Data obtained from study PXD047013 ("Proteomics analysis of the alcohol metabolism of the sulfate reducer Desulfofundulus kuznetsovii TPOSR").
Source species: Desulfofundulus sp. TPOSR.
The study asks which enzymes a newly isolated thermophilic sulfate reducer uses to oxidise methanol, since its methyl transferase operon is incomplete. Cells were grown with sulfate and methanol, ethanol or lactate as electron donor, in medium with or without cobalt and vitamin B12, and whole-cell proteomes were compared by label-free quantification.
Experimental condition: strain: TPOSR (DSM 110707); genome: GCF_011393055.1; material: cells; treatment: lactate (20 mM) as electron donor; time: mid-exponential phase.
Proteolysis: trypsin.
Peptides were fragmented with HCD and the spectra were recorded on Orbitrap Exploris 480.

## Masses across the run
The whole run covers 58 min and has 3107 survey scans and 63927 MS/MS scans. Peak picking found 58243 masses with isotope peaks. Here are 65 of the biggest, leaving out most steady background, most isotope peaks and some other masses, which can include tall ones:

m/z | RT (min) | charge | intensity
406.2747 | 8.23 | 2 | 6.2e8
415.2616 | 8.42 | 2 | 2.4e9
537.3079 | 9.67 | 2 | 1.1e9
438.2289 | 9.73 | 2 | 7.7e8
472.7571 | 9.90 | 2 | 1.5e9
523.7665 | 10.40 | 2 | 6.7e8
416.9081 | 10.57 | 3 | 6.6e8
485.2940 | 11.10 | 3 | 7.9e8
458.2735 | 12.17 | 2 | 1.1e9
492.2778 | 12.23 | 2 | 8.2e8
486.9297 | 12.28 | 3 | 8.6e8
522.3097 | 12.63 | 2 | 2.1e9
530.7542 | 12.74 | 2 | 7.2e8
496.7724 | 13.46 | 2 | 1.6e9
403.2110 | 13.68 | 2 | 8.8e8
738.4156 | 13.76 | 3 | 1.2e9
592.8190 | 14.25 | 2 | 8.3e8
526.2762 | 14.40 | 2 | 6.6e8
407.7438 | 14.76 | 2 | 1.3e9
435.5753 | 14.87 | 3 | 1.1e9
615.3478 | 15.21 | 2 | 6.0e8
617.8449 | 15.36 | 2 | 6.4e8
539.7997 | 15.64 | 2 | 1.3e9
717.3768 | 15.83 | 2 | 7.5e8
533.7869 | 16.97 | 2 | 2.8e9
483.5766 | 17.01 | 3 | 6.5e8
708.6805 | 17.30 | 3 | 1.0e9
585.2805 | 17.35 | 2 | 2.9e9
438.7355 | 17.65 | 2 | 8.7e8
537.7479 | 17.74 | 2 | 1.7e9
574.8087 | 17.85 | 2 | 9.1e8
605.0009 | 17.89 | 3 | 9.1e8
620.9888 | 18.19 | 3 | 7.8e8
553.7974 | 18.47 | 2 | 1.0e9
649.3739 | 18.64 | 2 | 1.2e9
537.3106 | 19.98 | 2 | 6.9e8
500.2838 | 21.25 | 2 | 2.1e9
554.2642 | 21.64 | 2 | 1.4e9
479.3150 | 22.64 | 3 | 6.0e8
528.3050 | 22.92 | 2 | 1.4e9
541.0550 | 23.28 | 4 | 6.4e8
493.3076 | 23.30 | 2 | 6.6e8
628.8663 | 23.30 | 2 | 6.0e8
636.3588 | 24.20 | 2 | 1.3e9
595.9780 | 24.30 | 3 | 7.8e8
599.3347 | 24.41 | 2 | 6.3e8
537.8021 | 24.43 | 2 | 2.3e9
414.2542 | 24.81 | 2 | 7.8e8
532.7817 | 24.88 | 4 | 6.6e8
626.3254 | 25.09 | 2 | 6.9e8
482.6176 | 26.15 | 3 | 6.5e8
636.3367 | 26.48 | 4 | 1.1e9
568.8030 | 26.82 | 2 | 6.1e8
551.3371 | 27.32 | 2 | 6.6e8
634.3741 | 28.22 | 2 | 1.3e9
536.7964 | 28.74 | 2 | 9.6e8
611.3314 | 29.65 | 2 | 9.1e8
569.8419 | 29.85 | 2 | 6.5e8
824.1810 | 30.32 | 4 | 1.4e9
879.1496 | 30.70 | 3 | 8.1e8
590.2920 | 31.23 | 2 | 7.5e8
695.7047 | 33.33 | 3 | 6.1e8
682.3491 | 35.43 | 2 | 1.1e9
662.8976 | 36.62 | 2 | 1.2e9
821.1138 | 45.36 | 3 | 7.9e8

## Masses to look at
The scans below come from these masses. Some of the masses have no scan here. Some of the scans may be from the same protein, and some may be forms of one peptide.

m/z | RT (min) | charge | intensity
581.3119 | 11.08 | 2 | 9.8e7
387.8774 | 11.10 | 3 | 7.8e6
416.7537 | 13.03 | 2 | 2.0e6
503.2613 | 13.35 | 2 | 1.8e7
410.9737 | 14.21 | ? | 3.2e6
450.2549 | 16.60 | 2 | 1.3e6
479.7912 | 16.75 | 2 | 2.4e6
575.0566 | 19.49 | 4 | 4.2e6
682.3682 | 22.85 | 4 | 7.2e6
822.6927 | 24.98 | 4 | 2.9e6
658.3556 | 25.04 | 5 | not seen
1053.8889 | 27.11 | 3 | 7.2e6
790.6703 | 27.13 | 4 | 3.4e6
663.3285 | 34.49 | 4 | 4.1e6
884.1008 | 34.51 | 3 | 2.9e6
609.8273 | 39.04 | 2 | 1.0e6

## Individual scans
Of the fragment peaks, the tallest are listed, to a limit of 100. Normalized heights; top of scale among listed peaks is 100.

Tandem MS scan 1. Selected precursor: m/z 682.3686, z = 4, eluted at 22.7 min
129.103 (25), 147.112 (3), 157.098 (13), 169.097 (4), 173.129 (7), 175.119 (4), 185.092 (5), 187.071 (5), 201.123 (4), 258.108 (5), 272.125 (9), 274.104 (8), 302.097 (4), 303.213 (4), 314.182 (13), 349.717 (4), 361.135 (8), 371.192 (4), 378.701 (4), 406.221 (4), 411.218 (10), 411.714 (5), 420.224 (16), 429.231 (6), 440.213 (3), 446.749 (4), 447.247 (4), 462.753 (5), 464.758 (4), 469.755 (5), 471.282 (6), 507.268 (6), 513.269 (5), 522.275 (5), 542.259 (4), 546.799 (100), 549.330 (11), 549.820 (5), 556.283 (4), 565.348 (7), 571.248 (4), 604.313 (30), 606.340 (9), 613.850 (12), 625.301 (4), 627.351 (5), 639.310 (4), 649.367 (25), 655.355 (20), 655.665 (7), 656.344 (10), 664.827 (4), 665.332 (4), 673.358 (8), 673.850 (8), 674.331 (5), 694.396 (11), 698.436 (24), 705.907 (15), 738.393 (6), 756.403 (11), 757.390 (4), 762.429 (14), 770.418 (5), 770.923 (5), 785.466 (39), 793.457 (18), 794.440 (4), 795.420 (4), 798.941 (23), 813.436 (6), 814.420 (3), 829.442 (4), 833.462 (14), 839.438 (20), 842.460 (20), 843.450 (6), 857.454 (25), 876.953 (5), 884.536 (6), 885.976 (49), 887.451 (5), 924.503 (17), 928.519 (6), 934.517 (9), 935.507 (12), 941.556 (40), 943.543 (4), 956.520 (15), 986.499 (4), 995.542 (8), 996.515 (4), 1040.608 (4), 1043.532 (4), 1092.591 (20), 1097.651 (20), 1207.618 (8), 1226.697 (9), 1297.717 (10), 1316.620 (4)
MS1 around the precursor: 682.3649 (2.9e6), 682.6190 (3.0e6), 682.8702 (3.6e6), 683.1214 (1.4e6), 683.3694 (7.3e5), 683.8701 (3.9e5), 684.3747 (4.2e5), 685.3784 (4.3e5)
Ions assigned:
- 147.112: y1 +K
- 303.213: y2 +R
- 698.436: y6
- 349.717: y6²⁺
- 785.466: y7 +S
- 884.536: y8 +V
- 941.556: y9 +G
- 471.282: y9²⁺
- 1040.608: y10 +V
- 1097.651: y11 +G
- 549.330: y11²⁺
- 1226.697: y12 +E
- 613.850: y12²⁺
- 1297.717: y13 +A
- 649.367: y13²⁺
- 705.907: y14²⁺ +I
- 770.418: y15²⁺ +E
- 798.941: y16²⁺ +G
- 842.460: y17²⁺ +S
- 885.976: y18²⁺ +S
- 935.507: y19²⁺ +V
- 833.462: y25³⁺
- 556.283: b5
- 655.355: b6 +V
- 756.403: b7 +T
- 378.701: b7²⁺
- 857.454: b8 +T
- 429.231: b8²⁺
- 956.520: b9 +V
- 1043.532: b10 +S
- 522.275: b10²⁺
- 1316.620: b13 +SGE
- 129.103: y1-H2O
- 876.953: y18-H2O²⁺
- 738.393: b7-H2O
- 839.438: b8-H2O
- 420.224: b8-H2O²⁺
- 469.755: b9-H2O²⁺
- 513.269: b10-H2O²⁺
- 201.123: a2
- 928.519: a9
- 169.097: internal PA
- 185.092: internal SP
- 187.071: internal GE
- 258.108: internal AEG
- 274.104: internal SGE
- 361.135: internal SSGE
- 371.192: internal GEIA
- 770.923: y15²⁺ isotope
Top candidate: LDRNGVTTVSSGEIAEGVGVSPAQVRK 0.99
Likely co-fragmented peptide: GVDPAMVEKVYR/2 at m/z 682.37, with b2 157.098, y1 175.119, b3 272.125, b5 440.213, y4 565.348, y5 694.396, y6 793.457, y7 924.503, y8 995.542, y9 1092.591, y10 1207.618

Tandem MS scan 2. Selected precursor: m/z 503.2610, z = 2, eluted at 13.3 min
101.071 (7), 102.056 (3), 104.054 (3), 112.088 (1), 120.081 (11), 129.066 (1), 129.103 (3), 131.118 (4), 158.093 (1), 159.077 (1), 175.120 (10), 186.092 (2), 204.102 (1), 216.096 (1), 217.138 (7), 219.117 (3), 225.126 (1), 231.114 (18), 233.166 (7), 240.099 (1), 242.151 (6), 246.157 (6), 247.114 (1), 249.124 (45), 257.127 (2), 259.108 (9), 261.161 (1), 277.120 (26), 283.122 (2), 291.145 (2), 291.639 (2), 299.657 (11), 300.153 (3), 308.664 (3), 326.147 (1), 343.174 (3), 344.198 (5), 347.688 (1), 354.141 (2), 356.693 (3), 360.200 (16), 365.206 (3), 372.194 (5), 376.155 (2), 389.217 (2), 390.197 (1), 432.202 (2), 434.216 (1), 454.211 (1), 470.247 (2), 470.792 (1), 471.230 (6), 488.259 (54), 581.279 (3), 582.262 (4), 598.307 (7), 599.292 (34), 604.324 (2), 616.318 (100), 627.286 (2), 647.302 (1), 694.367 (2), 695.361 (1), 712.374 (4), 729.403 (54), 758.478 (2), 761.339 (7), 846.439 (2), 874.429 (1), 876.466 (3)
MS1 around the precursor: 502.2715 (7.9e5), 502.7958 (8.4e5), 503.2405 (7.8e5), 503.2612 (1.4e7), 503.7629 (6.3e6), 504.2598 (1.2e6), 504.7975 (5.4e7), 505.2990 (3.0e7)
Ions assigned:
- 175.120: y1 +R
- 246.157: y2 +A
- 360.200: y3 +N
- 488.259: y4 +Q
- 616.318: y5 +Q
- 308.664: y5²⁺
- 729.403: y6 +I
- 365.206: y6²⁺
- 876.466: y7 +F
- 277.120: b2 +EF
- 158.093: y1-NH3
- 343.174: y3-NH3
- 470.247: y4-H2O
- 471.230: y4-NH3
- 599.292: y5-NH3
- 300.153: y5-NH3²⁺
- 712.374: y6-NH3
- 356.693: y6-NH3²⁺
- 259.108: b2-H2O
- 372.194: b3-H2O
- 102.056: a1
- 249.124: a2
- 233.166: internal FI-CO
- 242.151: internal IQ
- 257.127: internal QQ
- 261.161: internal FI
- 389.217: internal FIQ
- 101.071: imm. Q
- 112.088: imm. R-NH3
- 120.081: imm. F
Top candidate: EFIQQNAR 0.99

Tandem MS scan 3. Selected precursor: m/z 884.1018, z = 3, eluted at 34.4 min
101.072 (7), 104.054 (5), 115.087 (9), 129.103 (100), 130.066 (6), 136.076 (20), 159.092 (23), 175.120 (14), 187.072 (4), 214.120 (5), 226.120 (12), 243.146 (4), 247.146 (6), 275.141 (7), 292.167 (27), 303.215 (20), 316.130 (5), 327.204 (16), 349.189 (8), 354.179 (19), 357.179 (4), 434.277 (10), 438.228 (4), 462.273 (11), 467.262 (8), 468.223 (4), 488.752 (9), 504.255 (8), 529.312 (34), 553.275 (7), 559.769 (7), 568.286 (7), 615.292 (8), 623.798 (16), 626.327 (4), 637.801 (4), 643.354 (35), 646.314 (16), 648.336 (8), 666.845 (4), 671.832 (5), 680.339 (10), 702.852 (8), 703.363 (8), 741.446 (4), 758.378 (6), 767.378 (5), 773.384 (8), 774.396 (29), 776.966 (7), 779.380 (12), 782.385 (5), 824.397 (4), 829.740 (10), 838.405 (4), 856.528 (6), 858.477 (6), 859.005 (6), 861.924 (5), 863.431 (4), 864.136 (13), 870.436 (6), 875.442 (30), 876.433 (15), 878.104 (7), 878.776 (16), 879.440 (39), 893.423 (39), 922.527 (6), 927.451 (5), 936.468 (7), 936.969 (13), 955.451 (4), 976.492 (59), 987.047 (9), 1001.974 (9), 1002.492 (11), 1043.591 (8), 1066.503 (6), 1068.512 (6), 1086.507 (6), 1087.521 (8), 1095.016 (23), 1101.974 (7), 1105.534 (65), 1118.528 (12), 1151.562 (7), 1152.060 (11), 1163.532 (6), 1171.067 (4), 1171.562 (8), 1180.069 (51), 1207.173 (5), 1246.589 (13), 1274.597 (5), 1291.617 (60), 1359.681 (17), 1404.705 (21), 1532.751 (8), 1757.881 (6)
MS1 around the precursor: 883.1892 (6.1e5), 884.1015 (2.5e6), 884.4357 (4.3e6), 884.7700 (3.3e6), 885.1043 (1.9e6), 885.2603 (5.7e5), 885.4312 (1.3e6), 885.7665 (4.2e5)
Ions assigned:
- 175.120: y1 +R
- 303.215: y2 +K
- 529.312: y4 +PE
- 643.354: y5 +N
- 774.396: y6 +M
- 875.442: y7 +T
- 438.228: y7²⁺
- 976.492: y8 +T
- 488.752: y8²⁺
- 1105.534: y9 +E
- 553.275: y9²⁺
- 1291.617: y10 +W
- 646.314: y10²⁺
- 1404.705: y11 +L
- 702.852: y11²⁺
- 1532.751: y12 +Q
- 1757.881: y14 +PQ
- 879.440: y14²⁺
- 936.468: y15²⁺ +N
- 1001.974: y16²⁺ +M
- 1066.503: y17²⁺ +E
- 1095.016: y18²⁺ +G
- 1151.562: y19²⁺ +L
- 1180.069: y20²⁺ +G
- 292.167: b2 +YK
- 349.189: b3 +G
- 462.273: b4 +L
- 648.336: b6 +GE
- 779.380: b7 +M
- 893.423: b8 +N
- 1118.528: b10 +PQ
- 559.769: b10²⁺
- 1246.589: b11 +Q
- 623.798: b11²⁺
- 1359.681: b12 +L
- 680.339: b12²⁺
- 773.384: b13²⁺ +W
- 626.327: y5-NH3
- 1087.521: y9-H2O
- 1274.597: y10-NH3
- 637.801: y10-NH3²⁺
- 758.378: y12-NH3²⁺
- 870.436: y14-H2O²⁺
- 927.451: y15-H2O²⁺
- 1086.507: y18-NH3²⁺
- 1171.067: y20-H2O²⁺
- 1171.562: y20-NH3²⁺
- 275.141: b2-NH3
- 615.292: b11-NH3²⁺
- 671.832: b12-NH3²⁺
- 434.277: a4
- 878.104: precursor-H2O³⁺
- 187.072: internal GE
- 226.120: internal PQ
- 316.130: internal WE
- 354.179: internal PQQ
- 357.179: internal GLGE
- 467.262: internal PQQL
- 468.223: internal NPQQ
- 782.385: internal PQQLWE
- 101.072: imm. Q
- 104.054: imm. M
- 136.076: imm. Y
- 159.092: imm. W
- 936.969: y15²⁺ isotope
- 1152.060: y19²⁺ isotope
Top candidate: YKGLGEMNPQQLWETTMNPEKR 0.99

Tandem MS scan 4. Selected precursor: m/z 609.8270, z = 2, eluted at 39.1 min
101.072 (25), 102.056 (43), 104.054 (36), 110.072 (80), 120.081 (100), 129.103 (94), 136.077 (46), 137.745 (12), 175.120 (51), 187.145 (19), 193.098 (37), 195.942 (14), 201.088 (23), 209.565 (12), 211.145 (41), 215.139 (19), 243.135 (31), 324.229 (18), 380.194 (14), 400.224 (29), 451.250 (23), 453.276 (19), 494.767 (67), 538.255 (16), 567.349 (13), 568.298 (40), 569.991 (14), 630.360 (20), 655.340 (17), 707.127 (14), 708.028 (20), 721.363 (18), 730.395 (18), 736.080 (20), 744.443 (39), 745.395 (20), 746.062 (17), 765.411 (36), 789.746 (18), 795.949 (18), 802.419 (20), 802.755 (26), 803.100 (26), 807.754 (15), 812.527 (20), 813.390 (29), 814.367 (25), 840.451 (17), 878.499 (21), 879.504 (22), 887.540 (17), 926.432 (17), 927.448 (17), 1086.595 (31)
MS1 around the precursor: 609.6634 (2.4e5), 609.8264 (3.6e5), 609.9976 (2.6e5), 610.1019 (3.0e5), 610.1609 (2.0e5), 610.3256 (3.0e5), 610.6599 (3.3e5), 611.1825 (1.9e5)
Ions assigned: nothing assigned
Top candidate: none found

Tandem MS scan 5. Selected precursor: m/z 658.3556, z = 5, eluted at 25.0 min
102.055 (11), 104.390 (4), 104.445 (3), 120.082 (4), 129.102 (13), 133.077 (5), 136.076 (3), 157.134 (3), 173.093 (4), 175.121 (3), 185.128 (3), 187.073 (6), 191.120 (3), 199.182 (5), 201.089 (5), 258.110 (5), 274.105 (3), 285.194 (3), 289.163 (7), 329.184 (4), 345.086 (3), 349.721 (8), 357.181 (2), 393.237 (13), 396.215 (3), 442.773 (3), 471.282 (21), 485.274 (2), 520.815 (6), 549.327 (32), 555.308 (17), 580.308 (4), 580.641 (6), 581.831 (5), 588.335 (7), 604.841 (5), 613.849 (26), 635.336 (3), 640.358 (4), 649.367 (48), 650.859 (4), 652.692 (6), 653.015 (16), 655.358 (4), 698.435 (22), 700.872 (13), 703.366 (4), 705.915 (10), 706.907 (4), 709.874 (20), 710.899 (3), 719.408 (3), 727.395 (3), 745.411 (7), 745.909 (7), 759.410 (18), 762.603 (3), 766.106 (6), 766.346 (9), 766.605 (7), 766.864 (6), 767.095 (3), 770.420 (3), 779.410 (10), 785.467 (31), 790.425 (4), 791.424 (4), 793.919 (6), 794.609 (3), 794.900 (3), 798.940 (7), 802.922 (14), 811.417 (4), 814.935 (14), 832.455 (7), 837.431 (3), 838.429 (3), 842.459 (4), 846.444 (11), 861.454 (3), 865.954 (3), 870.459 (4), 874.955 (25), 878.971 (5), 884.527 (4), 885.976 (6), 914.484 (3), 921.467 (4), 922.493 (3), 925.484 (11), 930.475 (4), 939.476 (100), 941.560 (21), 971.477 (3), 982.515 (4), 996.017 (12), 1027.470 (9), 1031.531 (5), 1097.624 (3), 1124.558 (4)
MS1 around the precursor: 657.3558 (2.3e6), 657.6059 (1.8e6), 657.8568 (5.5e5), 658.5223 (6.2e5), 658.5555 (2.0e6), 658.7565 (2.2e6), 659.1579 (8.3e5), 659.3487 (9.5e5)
Relative to scan 1, this peptide measures about 561.30 Da heavier. Shared peaks include scan 1's y11²⁺, y12²⁺, y13²⁺, y14²⁺, y15²⁺, y16²⁺, y17²⁺ and y18²⁺. Moved by the same mass, divided by the ion's charge: that scan's b8²⁺ to 709.874 (b12²⁺ here), b10²⁺ to 802.922 (b14²⁺ here).
Ions assigned:
- 698.435: y6
- 349.721: y6²⁺
- 785.467: y7 +S
- 393.237: y7²⁺
- 884.527: y8 +V
- 442.773: y8²⁺
- 941.560: y9 +G
- 471.282: y9²⁺
- 520.815: y10²⁺ +V
- 549.327: y11²⁺ +G
- 613.849: y12²⁺ +E
- 649.367: y13²⁺ +A
- 705.915: y14²⁺ +I
- 770.420: y15²⁺ +E
- 798.940: y16²⁺ +G
- 842.459: y17²⁺ +S
- 885.976: y18²⁺ +S
- 709.874: b12²⁺
- 759.410: b13²⁺ +V
- 802.922: b14²⁺ +S
- 846.444: b15²⁺ +S
- 874.955: b16²⁺ +G
- 939.476: b17²⁺ +E
- 996.017: b18²⁺ +I
- 1031.531: b19²⁺ +A
- 1124.558: b21²⁺ +EG
- 129.102: y1-H2O
- 604.841: y12-H2O²⁺
- 640.358: y13-H2O²⁺
- 790.425: y16-NH3²⁺
- 700.872: b12-H2O²⁺
- 793.919: b14-H2O²⁺
- 837.431: b15-H2O²⁺
- 865.954: b16-H2O²⁺
- 930.475: b17-H2O²⁺
- 157.134: internal IA-CO
- 173.093: internal AE-CO
- 185.128: internal IA
- 187.073: internal GE
- 201.089: internal AE
- 258.110: internal AEG
- 274.105: internal SGE
- 357.181: internal AEGV
- 102.055: imm. E
- 136.076: imm. Y
Top candidate: YLERLDRNGVTTVSSGEIAEGVGVSPAQVRK 0.90

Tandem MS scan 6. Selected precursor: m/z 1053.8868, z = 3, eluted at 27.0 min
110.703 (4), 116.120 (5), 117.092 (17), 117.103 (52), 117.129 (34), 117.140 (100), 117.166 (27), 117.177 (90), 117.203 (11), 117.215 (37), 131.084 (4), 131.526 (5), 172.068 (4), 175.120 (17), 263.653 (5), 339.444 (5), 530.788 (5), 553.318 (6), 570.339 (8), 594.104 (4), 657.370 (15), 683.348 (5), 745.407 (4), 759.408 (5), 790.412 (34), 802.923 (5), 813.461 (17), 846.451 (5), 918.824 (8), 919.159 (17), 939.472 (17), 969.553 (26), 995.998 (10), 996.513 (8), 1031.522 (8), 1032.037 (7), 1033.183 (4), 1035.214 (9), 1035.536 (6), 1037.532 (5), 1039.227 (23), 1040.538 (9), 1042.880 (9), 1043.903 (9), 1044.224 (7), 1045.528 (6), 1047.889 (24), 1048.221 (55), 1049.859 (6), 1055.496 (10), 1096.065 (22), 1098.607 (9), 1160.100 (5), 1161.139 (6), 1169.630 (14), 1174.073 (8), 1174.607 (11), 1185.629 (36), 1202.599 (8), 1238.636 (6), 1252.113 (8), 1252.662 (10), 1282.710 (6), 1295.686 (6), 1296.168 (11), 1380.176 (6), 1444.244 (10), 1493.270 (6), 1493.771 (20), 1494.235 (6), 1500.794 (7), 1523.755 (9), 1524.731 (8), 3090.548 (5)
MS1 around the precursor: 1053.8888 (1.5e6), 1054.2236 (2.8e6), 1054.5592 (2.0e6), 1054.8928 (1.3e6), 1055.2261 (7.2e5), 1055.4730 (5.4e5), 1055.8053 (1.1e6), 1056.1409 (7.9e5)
Compared with scan 5, the neutral mass is about 128.10 Da lighter. Recurring here: scan 5's b13²⁺, b14²⁺, b15²⁺, b17²⁺, b18²⁺ and b19²⁺. Shifted by that mass: scan 5's y6 to 570.339 (y5 here), y7 to 657.370 (y6 here), y9 to 813.461 (y8 here).
Ions assigned:
- 175.120: y1 +R
- 570.339: y5
- 657.370: y6 +S
- 813.461: y8 +GV
- 969.553: y10 +GV
- 1098.607: y11 +E
- 1169.630: y12 +A
- 1282.710: y13 +I
- 1185.629: y24²⁺
- 918.824: y27³⁺ +RLD
- 790.412: b6
- 530.788: b8²⁺ +RN
- 759.408: b13²⁺
- 802.923: b14²⁺ +S
- 846.451: b15²⁺ +S
- 939.472: b17²⁺ +GE
- 995.998: b18²⁺ +I
- 1031.522: b19²⁺ +A
- 1096.065: b20²⁺ +E
- 1202.599: b23²⁺ +GVG
- 1493.270: b29²⁺
- 553.318: y5-NH3
- 1500.794: b13-NH3
- 1047.889: precursor-H2O³⁺
- 1048.221: precursor-NH3³⁺
- 919.159: y27³⁺ isotope
- 1493.771: b29²⁺ isotope
Top candidate: YLERLDRNGVTTVSSGEIAEGVGVSPAQVR 0.90

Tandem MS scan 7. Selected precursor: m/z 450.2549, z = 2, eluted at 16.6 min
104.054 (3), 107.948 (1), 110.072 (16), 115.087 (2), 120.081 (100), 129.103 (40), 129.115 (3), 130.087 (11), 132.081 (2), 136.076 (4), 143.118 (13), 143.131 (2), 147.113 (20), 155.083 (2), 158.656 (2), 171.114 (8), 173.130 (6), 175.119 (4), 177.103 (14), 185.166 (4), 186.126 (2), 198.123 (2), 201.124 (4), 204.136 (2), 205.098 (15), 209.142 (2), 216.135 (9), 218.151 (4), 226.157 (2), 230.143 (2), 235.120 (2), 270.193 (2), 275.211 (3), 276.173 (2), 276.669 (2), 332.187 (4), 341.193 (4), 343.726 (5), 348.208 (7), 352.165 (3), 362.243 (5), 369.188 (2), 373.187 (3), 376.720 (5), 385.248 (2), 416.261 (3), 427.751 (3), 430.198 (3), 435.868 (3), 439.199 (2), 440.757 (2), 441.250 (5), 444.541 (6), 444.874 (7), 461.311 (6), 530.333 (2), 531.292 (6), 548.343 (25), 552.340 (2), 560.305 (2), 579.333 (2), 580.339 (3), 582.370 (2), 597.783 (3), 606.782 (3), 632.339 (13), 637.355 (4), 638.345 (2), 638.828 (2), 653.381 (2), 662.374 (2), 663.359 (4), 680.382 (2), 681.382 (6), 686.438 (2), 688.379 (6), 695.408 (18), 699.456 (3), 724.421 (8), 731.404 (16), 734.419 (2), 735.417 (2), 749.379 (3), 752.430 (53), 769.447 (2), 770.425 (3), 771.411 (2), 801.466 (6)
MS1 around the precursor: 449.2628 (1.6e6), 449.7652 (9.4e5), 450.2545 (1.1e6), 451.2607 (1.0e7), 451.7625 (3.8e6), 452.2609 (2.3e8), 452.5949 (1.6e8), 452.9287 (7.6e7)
Ions assigned:
- 147.113: y1 +K
- 275.211: y2 +K
- 362.243: y3 +S
- 461.311: y4 +V
- 548.343: y5 +S
- 695.408: y6 +F
- 348.208: y6²⁺
- 752.430: y7 +G
- 376.720: y7²⁺
- 205.098: b2 +FG
- 352.165: b3 +F
- 439.199: b4 +S
- 129.103: y1-H2O
- 130.087: y1-NH3
- 530.333: y5-H2O
- 734.419: y7-H2O
- 735.417: y7-NH3
- 177.103: a2
- 441.250: precursor-H2O²⁺
- 198.123: internal SK-H2O
- 216.135: internal SK
- 120.081: imm. F
Top candidate: FGFSVSKK 0.99

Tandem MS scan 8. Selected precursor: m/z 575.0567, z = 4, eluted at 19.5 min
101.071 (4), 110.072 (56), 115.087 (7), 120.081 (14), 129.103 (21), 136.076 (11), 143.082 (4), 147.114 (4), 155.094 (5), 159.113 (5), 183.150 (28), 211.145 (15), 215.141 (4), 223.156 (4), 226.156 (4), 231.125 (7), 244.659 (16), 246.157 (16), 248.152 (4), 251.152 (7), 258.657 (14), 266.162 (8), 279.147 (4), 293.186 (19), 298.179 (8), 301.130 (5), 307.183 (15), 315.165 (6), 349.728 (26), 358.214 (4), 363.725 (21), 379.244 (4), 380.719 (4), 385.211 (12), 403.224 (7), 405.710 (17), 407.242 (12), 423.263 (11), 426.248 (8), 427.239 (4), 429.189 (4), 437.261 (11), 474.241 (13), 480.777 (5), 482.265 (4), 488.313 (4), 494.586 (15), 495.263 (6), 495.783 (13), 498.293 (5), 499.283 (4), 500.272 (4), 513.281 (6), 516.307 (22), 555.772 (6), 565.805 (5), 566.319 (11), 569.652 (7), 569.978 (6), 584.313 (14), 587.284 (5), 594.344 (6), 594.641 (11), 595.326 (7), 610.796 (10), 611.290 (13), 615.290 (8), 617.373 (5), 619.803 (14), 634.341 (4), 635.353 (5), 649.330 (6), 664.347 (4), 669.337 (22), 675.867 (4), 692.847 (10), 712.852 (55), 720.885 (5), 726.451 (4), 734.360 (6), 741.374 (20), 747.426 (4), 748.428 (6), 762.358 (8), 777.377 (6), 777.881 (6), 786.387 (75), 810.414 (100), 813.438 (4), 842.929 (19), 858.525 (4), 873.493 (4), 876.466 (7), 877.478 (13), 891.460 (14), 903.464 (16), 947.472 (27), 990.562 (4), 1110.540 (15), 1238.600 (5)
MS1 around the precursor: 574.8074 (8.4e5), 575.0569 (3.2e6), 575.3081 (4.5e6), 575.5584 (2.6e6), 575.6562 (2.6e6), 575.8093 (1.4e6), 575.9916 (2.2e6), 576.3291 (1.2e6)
Ions assigned:
- 426.248: y4
- 513.281: y5 +S
- 584.313: y6 +A
- 810.414: y8 +PE
- 405.710: y8²⁺
- 947.472: y9 +H
- 474.241: y9²⁺
- 1110.540: y10 +Y
- 555.772: y10²⁺
- 1238.600: y11 +Q
- 619.803: y11²⁺
- 669.337: y12²⁺ +V
- 712.852: y13²⁺ +S
- 786.387: y14²⁺ +F
- 842.929: y15²⁺ +L
- 891.460: y16²⁺ +P
- 594.641: y16³⁺
- 266.162: b2 +HK
- 403.224: b3 +H
- 516.307: b4 +L
- 258.657: b4²⁺
- 307.183: b5²⁺ +P
- 726.451: b6 +L
- 363.725: b6²⁺
- 437.261: b7²⁺ +F
- 480.777: b8²⁺ +S
- 594.344: b10²⁺ +VQ
- 675.867: b11²⁺ +Y
- 610.796: y11-H2O²⁺
- 611.290: y11-NH3²⁺
- 777.377: y14-H2O²⁺
- 777.881: y14-NH3²⁺
- 248.152: b2-H2O
- 385.211: b3-H2O
- 498.293: b4-H2O
- 499.283: b4-NH3
- 298.179: b5-H2O²⁺
- 488.313: a4
- 183.150: internal LP-CO
- 211.145: internal LP
- 223.156: internal HL-CO
- 251.152: internal HL
- 301.130: internal YH
- 315.165: internal SVQ
- 358.214: internal PLF
- 379.244: internal KHL
- 429.189: internal QYH
- 101.071: imm. Q
- 110.072: imm. H
- 120.081: imm. F
- 136.076: imm. Y
Top candidate: HKHLPLFSVQYHPEASPGPR 0.75

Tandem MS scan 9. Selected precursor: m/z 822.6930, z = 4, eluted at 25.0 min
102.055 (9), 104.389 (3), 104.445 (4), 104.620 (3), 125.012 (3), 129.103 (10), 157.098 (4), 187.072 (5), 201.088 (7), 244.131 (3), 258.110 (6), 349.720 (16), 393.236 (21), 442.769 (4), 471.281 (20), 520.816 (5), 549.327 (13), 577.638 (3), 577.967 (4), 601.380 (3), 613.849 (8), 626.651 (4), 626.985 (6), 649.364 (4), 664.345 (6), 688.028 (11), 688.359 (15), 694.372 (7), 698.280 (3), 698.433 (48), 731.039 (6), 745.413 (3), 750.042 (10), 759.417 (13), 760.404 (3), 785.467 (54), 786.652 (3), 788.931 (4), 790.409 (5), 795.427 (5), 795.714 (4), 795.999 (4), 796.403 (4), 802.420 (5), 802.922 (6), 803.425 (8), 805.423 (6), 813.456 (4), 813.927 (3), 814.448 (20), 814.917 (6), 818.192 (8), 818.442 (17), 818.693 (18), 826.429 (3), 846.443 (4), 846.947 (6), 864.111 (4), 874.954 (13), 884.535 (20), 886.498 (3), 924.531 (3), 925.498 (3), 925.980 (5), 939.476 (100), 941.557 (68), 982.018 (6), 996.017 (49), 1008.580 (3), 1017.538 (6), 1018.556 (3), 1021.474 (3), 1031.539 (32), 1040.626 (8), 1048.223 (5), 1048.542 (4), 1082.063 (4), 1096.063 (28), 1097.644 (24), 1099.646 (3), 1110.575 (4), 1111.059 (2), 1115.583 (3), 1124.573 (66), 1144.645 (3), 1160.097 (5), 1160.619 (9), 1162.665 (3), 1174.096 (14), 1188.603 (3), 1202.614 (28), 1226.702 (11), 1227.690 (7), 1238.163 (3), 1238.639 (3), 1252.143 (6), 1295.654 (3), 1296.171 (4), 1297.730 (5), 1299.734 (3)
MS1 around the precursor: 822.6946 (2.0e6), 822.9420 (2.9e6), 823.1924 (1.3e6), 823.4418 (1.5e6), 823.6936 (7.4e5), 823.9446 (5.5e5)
Same neutral mass as scan 5, at another charge and at about the same time. Recurring here: scan 5's y8, y8²⁺, y9, y9²⁺, y10²⁺, y11²⁺, y12²⁺ and y13²⁺.
Ions assigned:
- 601.380: y5
- 698.433: y6 +P
- 349.720: y6²⁺
- 785.467: y7 +S
- 393.236: y7²⁺
- 884.535: y8 +V
- 442.769: y8²⁺
- 941.557: y9 +G
- 471.281: y9²⁺
- 1040.626: y10 +V
- 520.816: y10²⁺
- 1097.644: y11 +G
- 549.327: y11²⁺
- 1226.702: y12 +E
- 613.849: y12²⁺
- 1297.730: y13 +A
- 649.364: y13²⁺
- 790.409: b6
- 759.417: b13²⁺
- 802.922: b14²⁺ +S
- 846.443: b15²⁺ +S
- 874.954: b16²⁺ +G
- 939.476: b17²⁺ +E
- 626.651: b17³⁺
- 996.017: b18²⁺ +I
- 664.345: b18³⁺
- 1031.539: b19²⁺ +A
- 688.028: b19³⁺
- 1096.063: b20²⁺ +E
- 731.039: b20³⁺
- 1124.573: b21²⁺ +G
- 750.042: b21³⁺
- 1174.096: b22²⁺ +V
- 1202.614: b23²⁺ +G
- 1252.143: b24²⁺ +V
- 1295.654: b25²⁺ +S
- 864.111: b25³⁺
- 129.103: y1-H2O
- 924.531: y9-NH3
- 818.192: precursor-H2O⁴⁺
- 818.442: precursor-NH3⁴⁺
- 157.098: internal GV
- 187.072: internal GE
- 201.088: internal AE
- 244.131: internal GVS
- 258.110: internal AEG
- 102.055: imm. E
- 626.985: b17³⁺ isotope
- 688.359: b19³⁺ isotope
- 803.425: b14²⁺ isotope
- 818.693: precursor-NH3⁴⁺ isotope
- 846.947: b15²⁺ isotope
Top candidate: YLERLDRNGVTTVSSGEIAEGVGVSPAQVRK 0.99

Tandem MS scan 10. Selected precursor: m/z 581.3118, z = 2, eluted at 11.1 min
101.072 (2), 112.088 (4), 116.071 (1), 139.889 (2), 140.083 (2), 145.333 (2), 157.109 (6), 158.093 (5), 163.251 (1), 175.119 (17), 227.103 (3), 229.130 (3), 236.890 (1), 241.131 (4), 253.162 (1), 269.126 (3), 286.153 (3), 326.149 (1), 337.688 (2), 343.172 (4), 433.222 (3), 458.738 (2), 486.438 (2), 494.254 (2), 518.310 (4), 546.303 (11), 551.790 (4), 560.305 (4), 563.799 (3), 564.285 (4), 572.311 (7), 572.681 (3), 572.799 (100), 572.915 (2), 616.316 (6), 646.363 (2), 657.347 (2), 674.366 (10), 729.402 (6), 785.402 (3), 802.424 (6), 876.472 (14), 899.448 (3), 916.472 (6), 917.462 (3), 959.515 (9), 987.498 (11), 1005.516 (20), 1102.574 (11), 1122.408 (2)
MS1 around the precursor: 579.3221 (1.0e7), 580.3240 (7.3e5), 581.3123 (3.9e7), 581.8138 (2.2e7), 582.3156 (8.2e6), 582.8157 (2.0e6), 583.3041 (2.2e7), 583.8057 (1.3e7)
Compared with scan 2, this peptide measures about 156.10 Da heavier. Shared peaks include scan 2's y1, y5, y6 and y7. Moved by the same mass: that scan's b2 to 433.222 (b3 here).
Ions assigned:
- 175.119: y1 +R
- 616.316: y5
- 729.402: y6 +I
- 876.472: y7 +F
- 1005.516: y8 +E
- 286.153: b2 +RE
- 433.222: b3 +F
- 546.303: b4 +I
- 674.366: b5 +Q
- 337.688: b5²⁺
- 802.424: b6 +Q
- 916.472: b7 +N
- 458.738: b7²⁺
- 987.498: b8 +A
- 494.254: b8²⁺
- 157.109: y1-H2O
- 158.093: y1-NH3
- 229.130: y2-NH3
- 343.172: y3-NH3
- 269.126: b2-NH3
- 657.347: b5-NH3
- 785.402: b6-NH3
- 899.448: b7-NH3
- 518.310: a4
- 959.515: a8
- 572.311: precursor-H2O²⁺
- 572.799: precursor-NH3²⁺
- 101.072: imm. Q
- 112.088: imm. R-NH3
Top candidate: REFIQQNAR 0.99

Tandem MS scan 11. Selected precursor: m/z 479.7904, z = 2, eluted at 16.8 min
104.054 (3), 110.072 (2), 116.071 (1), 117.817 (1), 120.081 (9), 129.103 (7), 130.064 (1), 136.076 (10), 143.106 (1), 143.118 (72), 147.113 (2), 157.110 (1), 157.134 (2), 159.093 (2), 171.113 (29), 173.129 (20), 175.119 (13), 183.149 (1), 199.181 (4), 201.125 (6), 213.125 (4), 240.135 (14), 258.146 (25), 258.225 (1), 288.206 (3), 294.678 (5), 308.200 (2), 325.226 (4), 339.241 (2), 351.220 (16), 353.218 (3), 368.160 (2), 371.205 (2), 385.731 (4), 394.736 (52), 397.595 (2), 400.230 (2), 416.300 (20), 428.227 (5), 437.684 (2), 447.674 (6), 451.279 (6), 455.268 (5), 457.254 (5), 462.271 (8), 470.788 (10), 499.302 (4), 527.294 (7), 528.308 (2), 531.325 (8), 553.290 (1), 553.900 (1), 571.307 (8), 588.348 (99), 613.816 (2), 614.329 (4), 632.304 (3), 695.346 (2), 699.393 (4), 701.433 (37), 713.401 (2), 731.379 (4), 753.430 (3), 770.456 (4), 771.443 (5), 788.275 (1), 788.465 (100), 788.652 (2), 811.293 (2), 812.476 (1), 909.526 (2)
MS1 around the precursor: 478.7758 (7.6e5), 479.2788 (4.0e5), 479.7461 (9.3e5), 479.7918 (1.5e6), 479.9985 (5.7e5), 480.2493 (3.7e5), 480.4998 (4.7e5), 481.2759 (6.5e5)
Ions assigned:
- 175.119: y1 +R
- 288.206: y2 +I
- 416.300: y3 +K
- 531.325: y4 +D
- 588.348: y5 +G
- 294.678: y5²⁺
- 701.433: y6 +L
- 351.220: y6²⁺
- 788.465: y7 +S
- 394.736: y7²⁺
- 451.279: y8²⁺ +L
- 171.113: b2 +GL
- 258.146: b3 +S
- 157.110: y1-H2O
- 770.456: y7-H2O
- 771.443: y7-NH3
- 385.731: y7-H2O²⁺
- 240.135: b3-H2O
- 353.218: b4-H2O
- 143.118: a2
- 470.788: precursor-H2O²⁺
- 173.129: internal LS-CO
- 201.125: internal LS
Top candidate: GLSLGDKIR 0.99

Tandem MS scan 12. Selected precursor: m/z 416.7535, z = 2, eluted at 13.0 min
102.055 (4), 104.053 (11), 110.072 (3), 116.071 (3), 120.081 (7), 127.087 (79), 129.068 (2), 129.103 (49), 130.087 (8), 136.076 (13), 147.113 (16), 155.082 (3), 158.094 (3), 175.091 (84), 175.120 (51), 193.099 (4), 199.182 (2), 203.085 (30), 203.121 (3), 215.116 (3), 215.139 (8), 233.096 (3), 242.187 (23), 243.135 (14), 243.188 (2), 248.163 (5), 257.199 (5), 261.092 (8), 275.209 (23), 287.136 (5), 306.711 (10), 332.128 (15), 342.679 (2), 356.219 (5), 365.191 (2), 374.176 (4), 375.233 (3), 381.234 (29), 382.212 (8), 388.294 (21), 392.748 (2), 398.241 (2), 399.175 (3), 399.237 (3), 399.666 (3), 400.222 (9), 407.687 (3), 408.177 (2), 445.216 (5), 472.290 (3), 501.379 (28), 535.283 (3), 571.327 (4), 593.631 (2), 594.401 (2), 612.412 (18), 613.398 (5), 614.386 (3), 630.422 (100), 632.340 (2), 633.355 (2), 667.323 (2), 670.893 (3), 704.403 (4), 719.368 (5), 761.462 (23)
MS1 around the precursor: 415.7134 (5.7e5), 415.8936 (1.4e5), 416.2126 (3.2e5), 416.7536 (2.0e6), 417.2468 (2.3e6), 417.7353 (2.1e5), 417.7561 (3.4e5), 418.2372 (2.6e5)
Ions assigned:
- 147.113: y1 +K
- 275.209: y2 +K
- 388.294: y3 +L
- 501.379: y4 +I
- 630.422: y5 +E
- 761.462: y6 +M
- 381.234: y6²⁺
- 203.085: b2 +AM
- 332.128: b3 +E
- 445.216: b4 +I
- 129.103: y1-H2O
- 130.087: y1-NH3
- 257.199: y2-H2O
- 612.412: y5-H2O
- 613.398: y5-NH3
- 306.711: y5-H2O²⁺
- 175.091: a2
- 215.139: internal EI-CO
- 233.096: internal ME-CO
- 242.187: internal LK
- 243.135: internal EI
- 261.092: internal ME
- 356.219: internal EIL
- 374.176: internal MEI
- 102.055: imm. E
- 104.053: imm. M
Top candidate: AMEILKK 0.99

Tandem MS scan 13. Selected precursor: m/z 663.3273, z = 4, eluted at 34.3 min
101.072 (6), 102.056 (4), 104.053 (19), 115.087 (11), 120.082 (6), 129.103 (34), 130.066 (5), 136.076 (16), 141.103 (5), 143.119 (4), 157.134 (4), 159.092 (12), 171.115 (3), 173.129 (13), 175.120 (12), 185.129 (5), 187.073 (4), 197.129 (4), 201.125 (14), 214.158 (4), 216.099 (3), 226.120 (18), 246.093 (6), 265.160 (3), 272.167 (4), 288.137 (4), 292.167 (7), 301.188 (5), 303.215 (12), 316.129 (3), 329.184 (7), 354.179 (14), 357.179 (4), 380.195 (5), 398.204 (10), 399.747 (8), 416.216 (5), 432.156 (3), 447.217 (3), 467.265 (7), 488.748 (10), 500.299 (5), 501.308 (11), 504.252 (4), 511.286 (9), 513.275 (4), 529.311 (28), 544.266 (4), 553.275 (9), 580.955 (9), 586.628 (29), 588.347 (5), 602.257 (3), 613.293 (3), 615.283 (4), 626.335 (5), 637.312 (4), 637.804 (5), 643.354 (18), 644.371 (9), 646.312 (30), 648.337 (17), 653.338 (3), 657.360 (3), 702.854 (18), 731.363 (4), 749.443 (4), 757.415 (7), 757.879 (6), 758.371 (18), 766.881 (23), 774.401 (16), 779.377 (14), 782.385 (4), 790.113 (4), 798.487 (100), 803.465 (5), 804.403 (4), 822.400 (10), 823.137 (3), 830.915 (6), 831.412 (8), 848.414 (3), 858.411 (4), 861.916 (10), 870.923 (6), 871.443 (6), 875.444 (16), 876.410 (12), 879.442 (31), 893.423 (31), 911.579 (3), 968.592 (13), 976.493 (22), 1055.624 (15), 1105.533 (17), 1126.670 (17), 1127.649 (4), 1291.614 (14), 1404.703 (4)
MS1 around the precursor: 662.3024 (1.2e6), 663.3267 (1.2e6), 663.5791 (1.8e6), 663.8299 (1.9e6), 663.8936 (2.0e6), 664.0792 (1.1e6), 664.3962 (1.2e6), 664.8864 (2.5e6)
The same neutral mass as scan 3, at another charge and at about the same time. The peaks in common include that scan's y8²⁺, y9, y9²⁺, y10, y10²⁺, y11, y11²⁺ and y14²⁺.
Ions assigned:
- 175.120: y1 +R
- 303.215: y2 +K
- 529.311: y4 +PE
- 265.160: y4²⁺
- 643.354: y5 +N
- 774.401: y6 +M
- 875.444: y7 +T
- 976.493: y8 +T
- 488.748: y8²⁺
- 1105.533: y9 +E
- 553.275: y9²⁺
- 1291.614: y10 +W
- 646.312: y10²⁺
- 1404.703: y11 +L
- 702.854: y11²⁺
- 766.881: y12²⁺ +Q
- 830.915: y13²⁺ +Q
- 879.442: y14²⁺ +P
- 586.628: y14³⁺
- 292.167: b2 +YK
- 648.337: b6
- 779.377: b7 +M
- 893.423: b8 +N
- 447.217: b8²⁺
- 626.335: y5-NH3
- 858.411: y7-NH3
- 544.266: y9-H2O²⁺
- 637.312: y10-H2O²⁺
- 637.804: y10-NH3²⁺
- 757.879: y12-H2O²⁺
- 758.371: y12-NH3²⁺
- 822.400: y13-NH3²⁺
- 870.923: y14-NH3²⁺
- 615.283: b11-NH3²⁺
- 143.119: internal GL-CO
- 171.115: internal GL
- 187.073: internal GE
- 226.120: internal PQ
- 246.093: internal MN
- 288.137: internal WE-CO
- 316.129: internal WE
- 354.179: internal PQQ
- 357.179: internal GLGE
- 432.156: internal GEMN
- 467.265: internal PQQL
- 782.385: internal PQQLWE
- 101.072: imm. Q
- 102.056: imm. E
- 104.053: imm. M
- 136.076: imm. Y
- 159.092: imm. W
- 831.412: y13²⁺ isotope
Top candidate: YKGLGEMNPQQLWETTMNPEKR 0.99
Likely co-fragmented peptide: SIASGLPLSGVIGR/2 at m/z 663.89, with b2 201.125, b5 416.216, y6 588.347, y8 798.487, y10 968.592, y11 1055.624, y12 1126.670

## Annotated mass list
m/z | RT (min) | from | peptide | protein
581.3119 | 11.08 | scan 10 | REFIQQNAR | gyrB
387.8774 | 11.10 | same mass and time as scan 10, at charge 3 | REFIQQNAR | gyrB
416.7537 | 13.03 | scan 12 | AMEILKK | rnpA
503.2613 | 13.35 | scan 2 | EFIQQNAR | gyrB
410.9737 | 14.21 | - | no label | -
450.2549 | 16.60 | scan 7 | FGFSVSKK | rnpA
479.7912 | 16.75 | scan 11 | GLSLGDKIR | Helix-turn-helix domain-containing protein (A0A6N7IRN4)
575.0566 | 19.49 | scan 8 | HKHLPLFSVQYHPEASPGPR (uncertain) | -
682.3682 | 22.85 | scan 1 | LDRNGVTTVSSGEIAEGVGVSPAQVRK | rex
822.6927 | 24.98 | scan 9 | YLERLDRNGVTTVSSGEIAEGVGVSPAQVRK | rex
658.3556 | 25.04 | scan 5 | YLERLDRNGVTTVSSGEIAEGVGVSPAQVRK | rex
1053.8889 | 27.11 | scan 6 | YLERLDRNGVTTVSSGEIAEGVGVSPAQVR | rex
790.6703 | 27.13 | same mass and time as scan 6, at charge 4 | YLERLDRNGVTTVSSGEIAEGVGVSPAQVR | rex
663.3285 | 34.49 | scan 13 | YKGLGEMNPQQLWETTMNPEKR | gyrB
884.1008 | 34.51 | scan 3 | YKGLGEMNPQQLWETTMNPEKR | gyrB
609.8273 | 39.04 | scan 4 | no label | -

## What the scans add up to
- Scans 1, 5, 6 and 9: 3 peptides of Redox-sensing transcriptional repressor Rex (rex, A0A1M6L7M0, Desulfofundulus thermosubterraneus). These scans cover residues 20-50 of its 213 residues.
- Scans 2, 3, 10 and 13: 3 peptides of DNA gyrase subunit B (gyrB, A0A1M6D121, Desulfofundulus thermosubterraneus). These scans cover residues 571-592 and 621-629 of its 636 residues.
- Scans 7 and 12: 2 peptides of Ribonuclease P protein component (rnpA, A0A1M6D1P8, Desulfofundulus thermosubterraneus). These scans cover residues 2-8 and 41-48 of its 114 residues.